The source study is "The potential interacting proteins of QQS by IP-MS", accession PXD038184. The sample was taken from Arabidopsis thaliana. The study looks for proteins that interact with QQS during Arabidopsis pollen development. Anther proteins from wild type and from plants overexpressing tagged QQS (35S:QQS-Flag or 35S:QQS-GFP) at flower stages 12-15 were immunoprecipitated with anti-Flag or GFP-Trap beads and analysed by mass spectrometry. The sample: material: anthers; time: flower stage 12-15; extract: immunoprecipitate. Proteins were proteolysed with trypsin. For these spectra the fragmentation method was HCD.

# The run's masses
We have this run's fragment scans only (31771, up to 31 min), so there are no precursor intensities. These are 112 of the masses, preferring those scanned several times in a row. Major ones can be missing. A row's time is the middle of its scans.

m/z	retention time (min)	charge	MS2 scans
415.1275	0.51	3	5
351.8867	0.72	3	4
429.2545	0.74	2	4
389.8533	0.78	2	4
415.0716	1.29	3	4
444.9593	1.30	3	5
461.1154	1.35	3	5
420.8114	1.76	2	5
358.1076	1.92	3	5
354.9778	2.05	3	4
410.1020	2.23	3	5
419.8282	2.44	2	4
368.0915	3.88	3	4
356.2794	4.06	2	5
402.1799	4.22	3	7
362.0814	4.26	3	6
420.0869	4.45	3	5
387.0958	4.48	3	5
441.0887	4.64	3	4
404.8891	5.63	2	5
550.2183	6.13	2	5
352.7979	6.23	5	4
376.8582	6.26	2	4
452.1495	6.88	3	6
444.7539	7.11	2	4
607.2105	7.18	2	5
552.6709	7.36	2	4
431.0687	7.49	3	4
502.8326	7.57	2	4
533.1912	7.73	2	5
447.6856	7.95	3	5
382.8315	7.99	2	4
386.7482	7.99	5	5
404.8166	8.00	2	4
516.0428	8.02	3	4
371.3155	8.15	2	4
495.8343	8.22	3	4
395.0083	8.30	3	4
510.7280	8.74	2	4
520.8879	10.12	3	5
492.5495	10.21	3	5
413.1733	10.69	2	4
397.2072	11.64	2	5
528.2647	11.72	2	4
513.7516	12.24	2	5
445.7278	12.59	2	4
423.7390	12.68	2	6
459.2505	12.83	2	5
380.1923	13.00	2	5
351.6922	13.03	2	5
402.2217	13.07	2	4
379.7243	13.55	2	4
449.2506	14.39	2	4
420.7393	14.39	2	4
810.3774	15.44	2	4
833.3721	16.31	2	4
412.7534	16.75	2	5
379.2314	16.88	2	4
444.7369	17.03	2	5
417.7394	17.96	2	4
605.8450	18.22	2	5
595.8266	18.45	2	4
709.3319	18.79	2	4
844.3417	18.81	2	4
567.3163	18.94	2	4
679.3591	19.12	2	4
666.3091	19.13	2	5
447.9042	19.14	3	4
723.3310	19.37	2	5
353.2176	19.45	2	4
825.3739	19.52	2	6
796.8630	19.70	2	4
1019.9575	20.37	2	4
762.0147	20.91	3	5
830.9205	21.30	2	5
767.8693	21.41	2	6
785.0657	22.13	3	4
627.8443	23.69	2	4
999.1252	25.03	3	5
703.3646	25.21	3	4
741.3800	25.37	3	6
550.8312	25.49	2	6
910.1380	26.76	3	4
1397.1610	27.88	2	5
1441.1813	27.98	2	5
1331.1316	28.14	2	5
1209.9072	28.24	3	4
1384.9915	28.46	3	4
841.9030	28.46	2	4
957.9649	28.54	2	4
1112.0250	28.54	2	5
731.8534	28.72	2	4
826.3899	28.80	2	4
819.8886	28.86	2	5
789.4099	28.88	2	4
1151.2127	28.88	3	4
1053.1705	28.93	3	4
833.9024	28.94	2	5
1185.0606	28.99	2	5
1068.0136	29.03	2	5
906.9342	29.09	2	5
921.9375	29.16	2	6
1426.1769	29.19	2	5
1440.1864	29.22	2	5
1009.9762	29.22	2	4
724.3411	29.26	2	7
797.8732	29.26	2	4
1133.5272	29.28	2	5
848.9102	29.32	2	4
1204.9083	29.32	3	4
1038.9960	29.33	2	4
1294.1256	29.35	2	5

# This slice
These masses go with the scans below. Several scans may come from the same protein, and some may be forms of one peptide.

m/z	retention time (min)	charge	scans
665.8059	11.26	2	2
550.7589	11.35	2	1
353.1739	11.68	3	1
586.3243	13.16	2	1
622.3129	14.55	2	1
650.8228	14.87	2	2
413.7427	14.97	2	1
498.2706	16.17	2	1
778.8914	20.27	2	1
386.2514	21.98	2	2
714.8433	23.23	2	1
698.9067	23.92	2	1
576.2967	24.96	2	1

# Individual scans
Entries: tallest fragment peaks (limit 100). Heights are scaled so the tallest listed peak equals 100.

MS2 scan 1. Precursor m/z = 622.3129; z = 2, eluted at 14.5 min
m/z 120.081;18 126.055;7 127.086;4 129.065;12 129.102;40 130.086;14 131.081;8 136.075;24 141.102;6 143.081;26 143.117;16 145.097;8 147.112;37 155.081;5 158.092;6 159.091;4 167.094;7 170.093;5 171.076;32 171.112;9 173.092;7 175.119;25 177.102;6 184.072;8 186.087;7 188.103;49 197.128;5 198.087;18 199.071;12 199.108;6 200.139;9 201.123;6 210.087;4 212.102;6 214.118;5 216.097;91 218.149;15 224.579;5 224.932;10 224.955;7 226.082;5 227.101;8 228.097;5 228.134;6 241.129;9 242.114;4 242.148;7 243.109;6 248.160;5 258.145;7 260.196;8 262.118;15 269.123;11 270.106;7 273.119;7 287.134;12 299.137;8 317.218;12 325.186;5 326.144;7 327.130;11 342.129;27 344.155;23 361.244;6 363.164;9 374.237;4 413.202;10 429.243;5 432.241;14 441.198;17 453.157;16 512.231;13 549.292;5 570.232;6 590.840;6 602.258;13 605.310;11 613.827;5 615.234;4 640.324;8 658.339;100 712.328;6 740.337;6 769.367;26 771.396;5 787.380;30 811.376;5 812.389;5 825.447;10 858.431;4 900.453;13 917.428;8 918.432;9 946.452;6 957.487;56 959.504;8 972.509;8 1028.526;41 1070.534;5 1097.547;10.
Assignments: 147.11 -> y1 +K | 218.15 -> y2 +A | 317.22 -> y3 +V | 432.24 -> y4 +D | 658.34 -> y6 +PE | 787.38 -> y7 +E | 957.49 -> y9 +GI | 1028.53 -> y10 +A | 216.10 -> b2 +NT | 287.13 -> b3 +A | 344.16 -> b4 +G | 129.10 -> y1-H2O | 130.09 -> y1-NH3 | 200.14 -> y2-H2O | 201.12 -> y2-NH3 | 640.32 -> y6-H2O | 769.37 -> y7-H2O | 198.09 -> b2-H2O | 199.07 -> b2-NH3 | 269.12 -> b3-H2O | 270.11 -> b3-NH3 | 326.14 -> b4-H2O | 327.13 -> b4-NH3 | 188.10 -> a2 | 129.07 -> int AG | 143.12 -> int GI-CO | 145.10 -> int TA-CO | 155.08 -> int TA-H2O | 171.11 -> int GI | 173.09 -> int TA | 199.11 -> int EP-CO | 227.10 -> int EP | 242.15 -> int AGI | 342.13 -> int PED | 441.20 -> int PEDV | 512.23 -> int PEDVA
Candidates, best first:
- NTAGIEPEDVAK [firm]
From: Glycine dehydrogenase (decarboxylating) 1, mitochondrial (GLDP1, Q94B78) (or a close relative)

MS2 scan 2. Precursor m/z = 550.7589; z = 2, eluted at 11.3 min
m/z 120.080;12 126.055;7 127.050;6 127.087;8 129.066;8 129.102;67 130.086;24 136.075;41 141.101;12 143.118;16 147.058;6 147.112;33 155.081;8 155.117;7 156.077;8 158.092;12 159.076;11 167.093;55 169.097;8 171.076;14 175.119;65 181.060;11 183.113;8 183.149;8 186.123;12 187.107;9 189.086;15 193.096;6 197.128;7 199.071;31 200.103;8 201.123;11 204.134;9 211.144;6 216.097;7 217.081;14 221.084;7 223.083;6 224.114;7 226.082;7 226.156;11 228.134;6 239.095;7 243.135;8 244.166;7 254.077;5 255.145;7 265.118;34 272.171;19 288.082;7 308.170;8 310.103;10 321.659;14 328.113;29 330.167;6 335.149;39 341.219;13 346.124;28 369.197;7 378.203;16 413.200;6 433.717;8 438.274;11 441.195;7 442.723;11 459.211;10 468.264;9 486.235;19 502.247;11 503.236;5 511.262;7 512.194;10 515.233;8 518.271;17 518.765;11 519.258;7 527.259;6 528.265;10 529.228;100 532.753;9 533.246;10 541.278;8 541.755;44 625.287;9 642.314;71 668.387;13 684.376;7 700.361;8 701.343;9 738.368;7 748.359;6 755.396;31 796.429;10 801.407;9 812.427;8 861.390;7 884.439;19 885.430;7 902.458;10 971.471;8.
Assignments: 175.12 -> y1 +R | 335.15 -> y2 +C[+57.0215] | 529.23 -> y3 +H[+57.0215] | 642.31 -> y4 +I | 321.66 -> y4^2+ | 755.40 -> y5 +L | 378.20 -> y5^2+ | 884.44 -> y6 +E | 442.72 -> y6^2+ | 971.47 -> y7 +S | 486.24 -> y7^2+ | 217.08 -> b2 +ES | 346.12 -> b3 +E | 459.21 -> b4 +L | 158.09 -> y1-NH3 | 625.29 -> y4-NH3 | 738.37 -> y5-NH3 | 433.72 -> y6-H2O^2+ | 199.07 -> b2-H2O | 328.11 -> b3-H2O | 441.20 -> b4-H2O | 748.36 -> b6-H2O | 189.09 -> a2 | 541.76 -> precursor-H2O^2+ | 243.14 -> int EL | 308.17 -> int IH[+57.0215] | 330.17 -> int SEL
Candidates, best first:
- ESELIH[+57.0215]C[+57.0215]R [good]
From: Chlorophyll a-b binding protein 6, chloroplastic (LHCA1, Q01667)

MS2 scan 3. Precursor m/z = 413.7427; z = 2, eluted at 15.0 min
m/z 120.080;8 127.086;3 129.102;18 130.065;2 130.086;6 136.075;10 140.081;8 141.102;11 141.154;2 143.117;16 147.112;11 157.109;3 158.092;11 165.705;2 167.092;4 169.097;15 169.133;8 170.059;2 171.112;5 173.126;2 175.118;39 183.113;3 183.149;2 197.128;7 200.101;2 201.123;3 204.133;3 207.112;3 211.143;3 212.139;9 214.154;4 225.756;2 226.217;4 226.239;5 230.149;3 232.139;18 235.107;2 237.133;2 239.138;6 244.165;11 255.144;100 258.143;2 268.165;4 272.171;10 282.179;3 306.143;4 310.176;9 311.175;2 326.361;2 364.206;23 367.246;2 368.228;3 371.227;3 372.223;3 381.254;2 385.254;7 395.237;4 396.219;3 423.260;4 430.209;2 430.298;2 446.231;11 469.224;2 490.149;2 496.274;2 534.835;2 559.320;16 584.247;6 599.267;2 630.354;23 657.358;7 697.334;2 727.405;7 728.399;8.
Assignments: 175.12 -> y1 +R | 232.14 -> y2 +G | 446.23 -> y4 +VD | 559.32 -> y5 +I | 630.35 -> y6 +A | 727.41 -> y7 +P | 364.21 -> y7^2+ | 197.13 -> b2 +VP | 268.17 -> b3 +A | 381.25 -> b4 +I | 157.11 -> y1-H2O | 158.09 -> y1-NH3 | 169.13 -> a2 | 282.18 -> int PAI | 496.27 -> int PAIVD
Candidates, best first:
- VPAIVDGR [firm]
From: glutathione transferase (AXX17_At5g38980, A0A178UGS7) (or a close relative)

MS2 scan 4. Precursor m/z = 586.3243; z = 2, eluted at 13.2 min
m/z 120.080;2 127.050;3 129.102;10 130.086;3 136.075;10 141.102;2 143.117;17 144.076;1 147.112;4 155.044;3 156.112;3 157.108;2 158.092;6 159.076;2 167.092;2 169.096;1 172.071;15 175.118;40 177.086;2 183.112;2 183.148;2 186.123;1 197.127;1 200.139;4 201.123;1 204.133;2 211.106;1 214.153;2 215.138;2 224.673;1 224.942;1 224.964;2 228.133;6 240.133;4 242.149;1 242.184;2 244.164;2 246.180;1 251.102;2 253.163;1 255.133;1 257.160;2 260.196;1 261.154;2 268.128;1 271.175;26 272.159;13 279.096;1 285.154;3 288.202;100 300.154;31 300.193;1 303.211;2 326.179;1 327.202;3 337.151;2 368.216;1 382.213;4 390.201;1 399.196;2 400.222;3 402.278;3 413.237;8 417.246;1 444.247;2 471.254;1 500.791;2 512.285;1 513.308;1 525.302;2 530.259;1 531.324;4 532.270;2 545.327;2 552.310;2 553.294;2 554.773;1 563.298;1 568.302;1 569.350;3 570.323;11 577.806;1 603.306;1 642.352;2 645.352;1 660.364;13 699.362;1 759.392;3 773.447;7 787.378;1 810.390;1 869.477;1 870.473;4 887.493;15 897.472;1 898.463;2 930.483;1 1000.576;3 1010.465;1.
Assignments: 147.11 -> y1 +K | 303.21 -> y2 +R | 402.28 -> y3 +V | 531.32 -> y4 +E | 660.36 -> y5 +E | 773.45 -> y6 +I | 887.49 -> y7 +N | 444.25 -> y7^2+ | 1000.58 -> y8 +I | 500.79 -> y8^2+ | 172.07 -> b2 +GN | 285.15 -> b3 +I | 399.20 -> b4 +N | 512.29 -> b5 +I | 129.10 -> y1-H2O | 130.09 -> y1-NH3 | 513.31 -> y4-H2O | 642.35 -> y5-H2O | 869.48 -> y7-H2O | 870.47 -> y7-NH3 | 155.04 -> b2-NH3 | 268.13 -> b3-NH3 | 144.08 -> a2 | 257.16 -> a3 | 577.81 -> precursor-NH3^2+
Candidates, best first:
- GNINIEEVRK [firm]
From: Glycine dehydrogenase (decarboxylating) 1, mitochondrial (GLDP1, Q94B78)

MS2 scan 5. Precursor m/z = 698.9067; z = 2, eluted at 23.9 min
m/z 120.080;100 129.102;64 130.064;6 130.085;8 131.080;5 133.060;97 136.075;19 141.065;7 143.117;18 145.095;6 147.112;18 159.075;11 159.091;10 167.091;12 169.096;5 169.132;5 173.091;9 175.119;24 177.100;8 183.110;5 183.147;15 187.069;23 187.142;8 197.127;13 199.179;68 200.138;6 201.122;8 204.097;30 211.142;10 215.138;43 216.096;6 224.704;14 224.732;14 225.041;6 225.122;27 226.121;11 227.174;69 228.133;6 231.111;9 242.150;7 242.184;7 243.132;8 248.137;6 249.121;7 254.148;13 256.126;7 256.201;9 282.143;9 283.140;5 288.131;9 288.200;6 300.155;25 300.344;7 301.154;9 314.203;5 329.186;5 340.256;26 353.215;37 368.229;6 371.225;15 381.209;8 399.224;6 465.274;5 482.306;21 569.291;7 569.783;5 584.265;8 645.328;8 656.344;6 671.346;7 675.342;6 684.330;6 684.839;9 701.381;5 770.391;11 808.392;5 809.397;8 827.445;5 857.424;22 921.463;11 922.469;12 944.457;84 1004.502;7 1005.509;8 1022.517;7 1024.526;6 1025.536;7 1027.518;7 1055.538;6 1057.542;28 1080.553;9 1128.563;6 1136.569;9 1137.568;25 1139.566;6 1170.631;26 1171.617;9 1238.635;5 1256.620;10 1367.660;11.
Assignments: 175.12 -> y1 +R | 288.20 -> y2 +L | 482.31 -> y4 +PP | 656.34 -> y5 +C[+71.0371] | 770.39 -> y6 +N | 857.42 -> y7 +S | 944.46 -> y8 +S | 1057.54 -> y9 +I | 1170.63 -> y10 +L | 227.17 -> b2 +LI | 340.26 -> b3 +L | 368.23 -> y3-NH3 | 465.27 -> y4-NH3 | 199.18 -> a2 | 314.20 -> int LIS
Candidates, best first:
- LILISSNC[+71.0371]PPLR [fair]
- LILISTNC[+57.0215]PPLR [speculative]
The fragments do not clearly separate these candidates.
From: Large ribosomal subunit protein eL30z (RPL30A, Q9C8F7) (or a close relative), if the peptide is right

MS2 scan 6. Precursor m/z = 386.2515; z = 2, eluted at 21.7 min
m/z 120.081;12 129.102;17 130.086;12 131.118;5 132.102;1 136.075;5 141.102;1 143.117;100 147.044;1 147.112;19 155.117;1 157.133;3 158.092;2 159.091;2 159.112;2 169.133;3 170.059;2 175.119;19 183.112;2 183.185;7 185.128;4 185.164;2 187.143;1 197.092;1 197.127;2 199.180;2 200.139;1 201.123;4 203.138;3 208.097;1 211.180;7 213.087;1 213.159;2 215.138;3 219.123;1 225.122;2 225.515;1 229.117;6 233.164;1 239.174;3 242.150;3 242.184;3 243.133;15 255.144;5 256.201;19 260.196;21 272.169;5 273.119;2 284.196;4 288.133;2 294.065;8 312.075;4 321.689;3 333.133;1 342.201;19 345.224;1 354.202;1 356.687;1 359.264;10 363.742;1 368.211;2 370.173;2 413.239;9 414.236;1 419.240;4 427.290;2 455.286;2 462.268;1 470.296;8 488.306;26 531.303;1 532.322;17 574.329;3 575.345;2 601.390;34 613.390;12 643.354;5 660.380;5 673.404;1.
Assignments: 147.11 -> y1 +K | 260.20 -> y2 +L | 359.26 -> y3 +V | 488.31 -> y4 +E | 601.39 -> y5 +I | 284.20 -> b3 +LGI | 413.24 -> b4 +E | 129.10 -> y1-H2O | 130.09 -> y1-NH3 | 242.18 -> y2-H2O | 470.30 -> y4-H2O | 143.12 -> a2 | 256.20 -> a3 | 185.16 -> int VL-CO | 201.12 -> int EV-CO | 213.16 -> int VL | 215.14 -> int IE-CO | 225.12 -> int IE-H2O | 229.12 -> int EV | 243.13 -> int IE | 342.20 -> int IEV | 455.29 -> int IEVL
Candidates, best first:
- LGIEVLK [good]
From: glutathione transferase (AXX17_At5g38980, A0A178UGS7)

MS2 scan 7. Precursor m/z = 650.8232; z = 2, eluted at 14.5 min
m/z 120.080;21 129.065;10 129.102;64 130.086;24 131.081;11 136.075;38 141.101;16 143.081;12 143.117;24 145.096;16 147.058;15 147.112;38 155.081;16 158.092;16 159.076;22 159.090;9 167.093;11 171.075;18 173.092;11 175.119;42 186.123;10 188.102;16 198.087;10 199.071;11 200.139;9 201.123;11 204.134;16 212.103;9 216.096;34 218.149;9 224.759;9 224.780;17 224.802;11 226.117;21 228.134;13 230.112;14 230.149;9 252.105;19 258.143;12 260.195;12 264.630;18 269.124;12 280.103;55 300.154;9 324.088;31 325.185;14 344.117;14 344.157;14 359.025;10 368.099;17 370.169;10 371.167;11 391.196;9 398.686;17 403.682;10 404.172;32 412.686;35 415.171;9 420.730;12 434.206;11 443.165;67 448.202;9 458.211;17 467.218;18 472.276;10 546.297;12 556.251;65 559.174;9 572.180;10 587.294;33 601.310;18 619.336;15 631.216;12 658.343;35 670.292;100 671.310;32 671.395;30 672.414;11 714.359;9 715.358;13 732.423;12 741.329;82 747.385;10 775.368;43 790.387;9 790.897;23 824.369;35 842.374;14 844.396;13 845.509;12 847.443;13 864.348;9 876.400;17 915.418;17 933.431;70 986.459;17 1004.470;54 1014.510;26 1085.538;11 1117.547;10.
Assignments: 147.11 -> y1 +K | 218.15 -> y2 +A | 658.34 -> y6 | 844.40 -> y7 +E[+57.0215] | 1014.51 -> y9 +GI | 1085.54 -> y10 +A | 216.10 -> b2 +NT | 344.16 -> b4 +AG | 129.10 -> y1-H2O | 130.09 -> y1-NH3 | 200.14 -> y2-H2O | 201.12 -> y2-NH3 | 198.09 -> b2-H2O | 199.07 -> b2-NH3 | 269.12 -> b3-H2O | 188.10 -> a2
Candidates, best first:
- NTAGIE[+57.0215]PEDVAK [speculative]
- NTAGIEPED[+57.0215]VAK [speculative]
- NTAGIEPE[+57.0215]DVAK [speculative]
The fragments leave the site open.
From: Glycine dehydrogenase (decarboxylating) 1, mitochondrial (GLDP1, Q94B78) (or a close relative), if the peptide is right

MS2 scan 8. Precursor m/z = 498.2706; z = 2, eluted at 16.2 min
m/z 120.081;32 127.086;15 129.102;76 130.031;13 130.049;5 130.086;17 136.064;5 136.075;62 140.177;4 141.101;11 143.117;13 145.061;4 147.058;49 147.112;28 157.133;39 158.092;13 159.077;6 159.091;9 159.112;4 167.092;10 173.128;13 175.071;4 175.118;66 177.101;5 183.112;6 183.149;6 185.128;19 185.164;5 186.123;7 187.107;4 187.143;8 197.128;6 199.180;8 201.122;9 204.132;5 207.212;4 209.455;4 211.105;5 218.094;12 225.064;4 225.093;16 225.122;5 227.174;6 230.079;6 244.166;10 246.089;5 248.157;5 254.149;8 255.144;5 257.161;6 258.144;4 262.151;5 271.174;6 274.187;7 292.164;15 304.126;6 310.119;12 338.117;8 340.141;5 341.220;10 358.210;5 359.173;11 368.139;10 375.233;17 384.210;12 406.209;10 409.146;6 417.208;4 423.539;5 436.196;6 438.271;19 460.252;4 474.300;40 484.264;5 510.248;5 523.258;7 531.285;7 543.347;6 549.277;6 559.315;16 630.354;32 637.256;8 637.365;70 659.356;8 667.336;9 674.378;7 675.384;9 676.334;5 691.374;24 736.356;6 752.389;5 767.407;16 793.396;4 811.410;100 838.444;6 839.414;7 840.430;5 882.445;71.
Assignments: 175.12 -> y1 +R | 274.19 -> y2 +V | 375.23 -> y3 +T | 474.30 -> y4 +V | 637.37 -> y5 +Y | 811.41 -> y6 +C[+71.0371] | 406.21 -> y6^2+ | 882.45 -> y7 +A | 185.13 -> b2 +IA | 359.17 -> b3 +C[+71.0371] | 158.09 -> y1-NH3 | 257.16 -> y2-NH3 | 358.21 -> y3-NH3 | 793.40 -> y6-H2O | 157.13 -> a2 | 136.08 -> imm Y
Candidates, best first:
- IAC[+71.0371]YVTVR [good]
From: Large ribosomal subunit protein uL5z (RPL11A, P42795) (or a close relative)

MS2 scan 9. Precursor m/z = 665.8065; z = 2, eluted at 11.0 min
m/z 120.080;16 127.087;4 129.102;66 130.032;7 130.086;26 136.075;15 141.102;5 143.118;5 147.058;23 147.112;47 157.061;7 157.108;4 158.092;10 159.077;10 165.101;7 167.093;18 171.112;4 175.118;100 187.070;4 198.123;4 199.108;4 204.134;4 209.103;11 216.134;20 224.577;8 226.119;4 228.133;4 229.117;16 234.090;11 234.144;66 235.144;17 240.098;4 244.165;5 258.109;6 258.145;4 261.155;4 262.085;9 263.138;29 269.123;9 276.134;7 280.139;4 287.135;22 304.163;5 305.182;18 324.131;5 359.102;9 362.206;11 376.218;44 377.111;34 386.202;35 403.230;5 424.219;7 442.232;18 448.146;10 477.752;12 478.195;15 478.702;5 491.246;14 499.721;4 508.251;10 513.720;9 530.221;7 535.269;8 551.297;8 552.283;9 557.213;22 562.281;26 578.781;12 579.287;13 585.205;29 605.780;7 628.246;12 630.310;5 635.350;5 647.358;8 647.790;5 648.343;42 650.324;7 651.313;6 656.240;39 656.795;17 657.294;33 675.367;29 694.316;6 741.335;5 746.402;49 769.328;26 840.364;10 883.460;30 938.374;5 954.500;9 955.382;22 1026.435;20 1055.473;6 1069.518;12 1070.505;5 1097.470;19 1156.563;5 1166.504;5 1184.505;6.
Assignments: 147.11 -> y1 +K | 234.14 -> y2 +S | 305.18 -> y3 +A | 376.22 -> y4 +A | 491.25 -> y5 +D | 562.28 -> y6 +A | 675.37 -> y7 +I | 746.40 -> y8 +A | 883.46 -> y9 +H | 442.23 -> y9^2+ | 954.50 -> y10 +A | 477.75 -> y10^2+ | 1069.52 -> y11 +D | 535.27 -> y11^2+ | 1156.56 -> y12 +S | 578.78 -> y12^2+ | 262.09 -> b2 +C[+71.0371]S | 377.11 -> b3 +D | 448.15 -> b4 +A | 585.21 -> b5 +H | 656.24 -> b6 +A | 769.33 -> b7 +I | 840.36 -> b8 +A | 955.38 -> b9 +D | 478.20 -> b9^2+ | 1026.44 -> b10 +A | 513.72 -> b10^2+ | 1097.47 -> b11 +A | 1184.51 -> b12 +S | 129.10 -> y1-H2O | 130.09 -> y1-NH3 | 216.13 -> y2-H2O | 359.10 -> b3-H2O | 147.06 -> a1 | 234.09 -> a2 | 557.21 -> a5 | 628.25 -> a6 | 741.34 -> a7 | 656.80 -> precursor-H2O^2+ | 657.29 -> precursor-NH3^2+ | 159.08 -> int AS | 187.07 -> int DA | 209.10 -> int AH | 258.11 -> int ADA | 280.14 -> int AHA | 324.13 -> int DAH | 579.29 -> y12^2+ isotope
Candidates, best first:
- C[+71.0371]SDAHAIADAASK [good]
From: Glycine dehydrogenase (decarboxylating) 1, mitochondrial (GLDP1, Q94B78)

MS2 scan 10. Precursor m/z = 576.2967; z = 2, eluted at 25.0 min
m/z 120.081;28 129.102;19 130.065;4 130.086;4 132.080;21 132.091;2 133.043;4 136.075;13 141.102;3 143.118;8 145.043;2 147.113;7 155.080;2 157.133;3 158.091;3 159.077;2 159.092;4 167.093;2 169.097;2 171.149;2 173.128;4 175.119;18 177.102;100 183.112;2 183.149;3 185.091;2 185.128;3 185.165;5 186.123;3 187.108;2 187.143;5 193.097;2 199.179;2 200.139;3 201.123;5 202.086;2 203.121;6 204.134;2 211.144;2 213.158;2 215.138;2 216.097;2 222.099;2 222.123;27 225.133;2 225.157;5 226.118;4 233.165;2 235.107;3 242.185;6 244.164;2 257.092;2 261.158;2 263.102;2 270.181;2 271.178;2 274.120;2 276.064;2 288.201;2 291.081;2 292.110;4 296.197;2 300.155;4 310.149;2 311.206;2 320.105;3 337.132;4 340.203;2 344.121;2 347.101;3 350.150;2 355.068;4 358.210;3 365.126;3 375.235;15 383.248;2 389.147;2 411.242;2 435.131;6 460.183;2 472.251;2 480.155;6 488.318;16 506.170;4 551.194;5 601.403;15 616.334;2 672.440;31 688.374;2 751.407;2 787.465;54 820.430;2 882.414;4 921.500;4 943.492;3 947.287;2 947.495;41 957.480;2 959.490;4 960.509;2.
Assignments: 175.12 -> y1 +R | 288.20 -> y2 +I | 375.24 -> y3 +S | 488.32 -> y4 +I | 601.40 -> y5 +L | 672.44 -> y6 +A | 787.47 -> y7 +D | 947.50 -> y8 +C[+57.0215] | 365.13 -> b2 +[+57.0215]-FC[+57.0215] | 480.16 -> b3 +D | 551.19 -> b4 +A | 158.09 -> y1-NH3 | 271.18 -> y2-NH3 | 358.21 -> y3-NH3 | 177.10 -> a1 | 337.13 -> a2 | 157.13 -> int AL-CO | 173.13 -> int IS-CO | 183.11 -> int IS-H2O | 185.13 -> int AL | 201.12 -> int IS | 276.06 -> int C[+57.0215]D | 300.16 -> int DAL | 347.10 -> int C[+57.0215]DA | 460.18 -> int C[+57.0215]DAL | 120.08 -> imm F | 133.04 -> imm C(cam)
Candidates, best first:
- [+57.0215]-FC[+57.0215]DALISIR [good]
From: Glycine dehydrogenase (decarboxylating) 1, mitochondrial (GLDP1, Q94B78) (or a close relative)

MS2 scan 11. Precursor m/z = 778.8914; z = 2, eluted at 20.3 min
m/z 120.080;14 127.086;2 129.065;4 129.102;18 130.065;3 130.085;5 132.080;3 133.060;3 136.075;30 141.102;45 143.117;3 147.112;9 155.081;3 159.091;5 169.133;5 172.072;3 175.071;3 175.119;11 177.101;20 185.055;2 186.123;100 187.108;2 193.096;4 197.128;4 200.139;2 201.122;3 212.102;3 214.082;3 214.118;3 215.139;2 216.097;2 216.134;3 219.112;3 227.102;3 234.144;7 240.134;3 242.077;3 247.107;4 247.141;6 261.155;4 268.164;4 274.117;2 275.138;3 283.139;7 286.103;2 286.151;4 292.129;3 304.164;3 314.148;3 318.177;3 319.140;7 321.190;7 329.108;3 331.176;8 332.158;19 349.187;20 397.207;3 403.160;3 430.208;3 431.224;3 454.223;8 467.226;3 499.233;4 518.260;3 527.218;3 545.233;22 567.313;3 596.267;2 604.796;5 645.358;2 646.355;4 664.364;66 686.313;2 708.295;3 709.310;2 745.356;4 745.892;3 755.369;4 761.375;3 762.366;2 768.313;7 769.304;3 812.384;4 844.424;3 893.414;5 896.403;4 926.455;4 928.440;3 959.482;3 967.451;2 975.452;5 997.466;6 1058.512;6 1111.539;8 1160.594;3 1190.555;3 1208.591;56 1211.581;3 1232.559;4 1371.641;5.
Assignments: 147.11 -> y1 +K | 234.14 -> y2 +S | 397.21 -> y3 +Y | 454.22 -> y4 +G | 567.31 -> y5 +L | 664.36 -> y6 +P | 926.46 -> y8 +FD | 1111.54 -> y11 +GGA | 1208.59 -> y12 +P | 604.80 -> y12^2+ | 1371.64 -> y13 +Y | 186.12 -> b1 +[+57.0215]-K | 349.19 -> b2 +Y | 893.41 -> b8 | 129.10 -> y1-H2O | 130.09 -> y1-NH3 | 216.13 -> y2-H2O | 646.36 -> y6-H2O | 762.37 -> y7-NH3 | 331.18 -> b2-H2O | 332.16 -> b2-NH3 | 321.19 -> a2 | 127.09 -> int PG-CO | 129.07 -> int GA | 155.08 -> int PG | 212.10 -> int PGG | 219.11 -> int AF | 268.16 -> int PLG | 283.14 -> int PGGA | 430.21 -> int PGGAF | 431.22 -> int PLGY | 518.26 -> int PLGYS | 545.23 -> int PGGAFD | 120.08 -> imm F | 136.08 -> imm Y
Candidates, best first:
- [+57.0215]-KYPGGAFDPLGYSK [good]
From: Chlorophyll a-b binding protein 6, chloroplastic (LHCA1, Q01667)

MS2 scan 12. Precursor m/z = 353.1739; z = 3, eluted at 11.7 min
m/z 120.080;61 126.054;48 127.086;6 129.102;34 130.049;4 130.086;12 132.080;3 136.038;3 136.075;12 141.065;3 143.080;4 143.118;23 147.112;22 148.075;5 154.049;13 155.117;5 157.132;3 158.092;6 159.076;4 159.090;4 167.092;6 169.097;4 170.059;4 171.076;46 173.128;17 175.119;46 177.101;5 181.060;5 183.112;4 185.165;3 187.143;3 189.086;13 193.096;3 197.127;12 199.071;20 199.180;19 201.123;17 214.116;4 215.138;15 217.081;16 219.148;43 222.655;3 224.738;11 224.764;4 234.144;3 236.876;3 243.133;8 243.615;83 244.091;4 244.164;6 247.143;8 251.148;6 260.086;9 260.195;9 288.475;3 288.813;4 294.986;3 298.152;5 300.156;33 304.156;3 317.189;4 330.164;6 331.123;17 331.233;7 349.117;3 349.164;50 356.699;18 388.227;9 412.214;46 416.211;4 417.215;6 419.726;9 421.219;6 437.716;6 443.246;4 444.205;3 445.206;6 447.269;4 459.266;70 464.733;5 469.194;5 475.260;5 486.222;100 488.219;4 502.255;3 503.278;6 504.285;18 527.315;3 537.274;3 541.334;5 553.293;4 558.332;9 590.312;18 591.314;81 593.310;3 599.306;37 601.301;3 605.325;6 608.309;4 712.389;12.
Relative to scan 2, this peptide measures about 43.00 Da lighter. Recurring here: that scan's b2 and y1. Shifted by that mass, divided by the ion's charge: scan 2's y3 to 486.22, y4 to 599.31, y4^2+ to 300.16, y5 to 712.39, y5^2+ to 356.70.
Assignments: 175.12 -> y1 +R | 349.16 -> y2 +C[+71.0371] | 486.22 -> y3 +H | 243.62 -> y3^2+ | 599.31 -> y4 +I | 300.16 -> y4^2+ | 712.39 -> y5 +L | 356.70 -> y5^2+ | 421.22 -> y6^2+ +E | 464.73 -> y7^2+ +S | 217.08 -> b2 +ES | 158.09 -> y1-NH3 | 469.19 -> y3-NH3 | 412.21 -> y6-H2O^2+ | 199.07 -> b2-H2O | 189.09 -> a2 | 330.16 -> int SEL | 443.25 -> int SELI
Candidates, best first:
- ESELIHC[+71.0371]R [good]
From: Chlorophyll a-b binding protein 6, chloroplastic (LHCA1, Q01667)

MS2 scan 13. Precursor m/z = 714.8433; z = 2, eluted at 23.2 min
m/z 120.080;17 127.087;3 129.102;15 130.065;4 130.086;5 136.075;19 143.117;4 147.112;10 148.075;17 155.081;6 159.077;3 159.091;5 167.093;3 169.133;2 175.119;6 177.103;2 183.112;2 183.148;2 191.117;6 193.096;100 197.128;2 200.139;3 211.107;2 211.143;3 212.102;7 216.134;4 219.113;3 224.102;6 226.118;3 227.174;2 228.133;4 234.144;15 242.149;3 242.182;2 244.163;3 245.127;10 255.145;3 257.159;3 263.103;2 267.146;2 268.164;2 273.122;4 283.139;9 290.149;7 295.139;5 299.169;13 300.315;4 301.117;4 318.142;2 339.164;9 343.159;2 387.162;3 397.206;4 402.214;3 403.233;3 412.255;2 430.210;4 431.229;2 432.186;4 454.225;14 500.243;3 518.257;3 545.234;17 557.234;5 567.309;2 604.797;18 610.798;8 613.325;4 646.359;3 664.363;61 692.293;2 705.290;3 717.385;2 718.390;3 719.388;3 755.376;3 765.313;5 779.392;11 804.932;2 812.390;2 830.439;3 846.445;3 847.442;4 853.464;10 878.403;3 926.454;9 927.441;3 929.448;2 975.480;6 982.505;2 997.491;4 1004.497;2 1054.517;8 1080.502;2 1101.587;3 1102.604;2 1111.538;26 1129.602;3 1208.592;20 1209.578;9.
Against scan 11, the neutral mass is about 128.10 Da lighter. The peaks in common include scan 11's y3, y4, y5, y6, y8, y11, y12 and y12^2+. Moved by the same mass: scan 11's b8 to 765.31 (b7 here).
Assignments: 147.11 -> y1 +K | 234.14 -> y2 +S | 397.21 -> y3 +Y | 454.23 -> y4 +G | 567.31 -> y5 +L | 664.36 -> y6 +P | 779.39 -> y7 +D | 926.45 -> y8 +F | 997.49 -> y9 +A | 1054.52 -> y10 +G | 1111.54 -> y11 +G | 1208.59 -> y12 +P | 604.80 -> y12^2+ | 318.14 -> b2 +[+57.0215]-YP | 432.19 -> b4 +GG | 765.31 -> b7 +AFD | 129.10 -> y1-H2O | 130.09 -> y1-NH3 | 216.13 -> y2-H2O | 646.36 -> y6-H2O | 193.10 -> a1 | 290.15 -> a2 | 127.09 -> int PG-CO | 155.08 -> int PG | 183.15 -> int PL-CO | 191.12 -> int AF-CO | 211.14 -> int PL | 212.10 -> int PGG | 219.11 -> int AF | 263.10 -> int FD | 268.16 -> int PLG | 283.14 -> int PGGA | 431.23 -> int PLGY | 518.26 -> int PLGYS | 545.23 -> int PGGAFD | 120.08 -> imm F | 136.08 -> imm Y
Candidates, best first:
- [+57.0215]-YPGGAFDPLGYSK [good]
From: Chlorophyll a-b binding protein 6, chloroplastic (LHCA1, Q01667)

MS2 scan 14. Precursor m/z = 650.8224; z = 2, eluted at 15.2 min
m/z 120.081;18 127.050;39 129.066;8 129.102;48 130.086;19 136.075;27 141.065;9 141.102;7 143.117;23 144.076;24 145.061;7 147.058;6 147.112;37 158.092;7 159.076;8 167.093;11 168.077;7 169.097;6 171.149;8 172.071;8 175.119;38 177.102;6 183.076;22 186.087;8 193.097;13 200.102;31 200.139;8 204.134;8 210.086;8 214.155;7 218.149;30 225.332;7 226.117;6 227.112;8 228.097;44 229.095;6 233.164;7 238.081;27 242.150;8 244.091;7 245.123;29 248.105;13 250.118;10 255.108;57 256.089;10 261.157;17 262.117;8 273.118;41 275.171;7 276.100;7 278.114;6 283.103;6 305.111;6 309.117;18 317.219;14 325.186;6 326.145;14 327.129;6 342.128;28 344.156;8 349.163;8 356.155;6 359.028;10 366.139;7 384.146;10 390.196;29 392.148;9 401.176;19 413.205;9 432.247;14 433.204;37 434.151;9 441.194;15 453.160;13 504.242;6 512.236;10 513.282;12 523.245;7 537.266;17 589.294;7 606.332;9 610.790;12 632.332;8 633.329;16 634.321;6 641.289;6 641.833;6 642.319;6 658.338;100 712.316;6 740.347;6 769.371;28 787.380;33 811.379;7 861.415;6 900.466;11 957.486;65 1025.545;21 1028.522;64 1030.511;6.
Against scan 1, this peptide measures about 57.02 Da heavier. The peaks in common include scan 1's y1, y2, y3, y4, y6, y7, y9 and y10. Shifted by that mass: scan 1's b2 to 273.12, b3 to 344.16, b4 to 401.18.
Assignments: 147.11 -> y1 +K | 218.15 -> y2 +A | 317.22 -> y3 +V | 432.25 -> y4 +D | 658.34 -> y6 +PE | 787.38 -> y7 +E | 900.47 -> y8 +I | 957.49 -> y9 +G | 1028.52 -> y10 +A | 172.07 -> b1 +[+57.0215]-N | 273.12 -> b2 +T | 344.16 -> b3 +A | 401.18 -> b4 +G | 129.10 -> y1-H2O | 130.09 -> y1-NH3 | 200.14 -> y2-H2O | 769.37 -> y7-H2O | 255.11 -> b2-H2O | 256.09 -> b2-NH3 | 326.15 -> b3-H2O | 327.13 -> b3-NH3 | 384.15 -> b4-NH3 | 144.08 -> a1 | 245.12 -> a2 | 129.07 -> int AG | 242.15 -> int AGI | 342.13 -> int PED | 441.19 -> int PEDV | 512.24 -> int PEDVA
Candidates, best first:
- [+57.0215]-NTAGIEPEDVAK [good]
From: Glycine dehydrogenase (decarboxylating) 1, mitochondrial (GLDP1, Q94B78) (or a close relative)

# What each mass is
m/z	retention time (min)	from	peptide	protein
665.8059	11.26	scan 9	C[+71.0371]SDAHAIADAASK	GLDP1
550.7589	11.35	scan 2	ESELIH[+57.0215]C[+57.0215]R	LHCA1
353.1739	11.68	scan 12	ESELIHC[+71.0371]R	LHCA1
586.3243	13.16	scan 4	GNINIEEVRK	GLDP1
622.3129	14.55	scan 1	NTAGIEPEDVAK	GLDP1 (or a close relative)
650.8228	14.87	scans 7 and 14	[+57.0215]-NTAGIEPEDVAK	GLDP1 (or a close relative)
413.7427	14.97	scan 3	VPAIVDGR	glutathione transferase (A0A178UGS7) (or a close relative)
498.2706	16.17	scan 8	IAC[+71.0371]YVTVR	RPL11A (or a close relative)
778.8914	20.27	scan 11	[+57.0215]-KYPGGAFDPLGYSK	LHCA1
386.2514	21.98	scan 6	LGIEVLK	glutathione transferase (A0A178UGS7)
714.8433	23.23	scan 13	[+57.0215]-YPGGAFDPLGYSK	LHCA1
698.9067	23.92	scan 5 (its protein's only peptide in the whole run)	LILISSNC[+71.0371]PPLR (uncertain)	RPL30A (or a close relative), if the peptide is right (rests on one peptide)
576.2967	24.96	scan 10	[+57.0215]-FC[+57.0215]DALISIR	GLDP1 (or a close relative)

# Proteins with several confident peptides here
- Scans 1, 4, 9, 10 and 14: 4 peptides of Glycine dehydrogenase (decarboxylating) 1, mitochondrial (GLDP1, Q94B78). These scans cover residues 463-475, 694-703, 895-906 and 942-950 of its 1037 residues. 2 of the peptides could also come from a close relative. Scan 7 may belong here too.
- Scans 2, 11, 12 and 13: 3 peptides of Chlorophyll a-b binding protein 6, chloroplastic (LHCA1, Q01667). These scans cover residues 85-92 and 166-179 of its 241 residues.
- Scans 3 and 6: 2 peptides of glutathione transferase (AXX17_At5g38980, A0A178UGS7). These scans cover residues 279-285 and 662-669 of its 1199 residues. 1 of the peptides could also come from a close relative.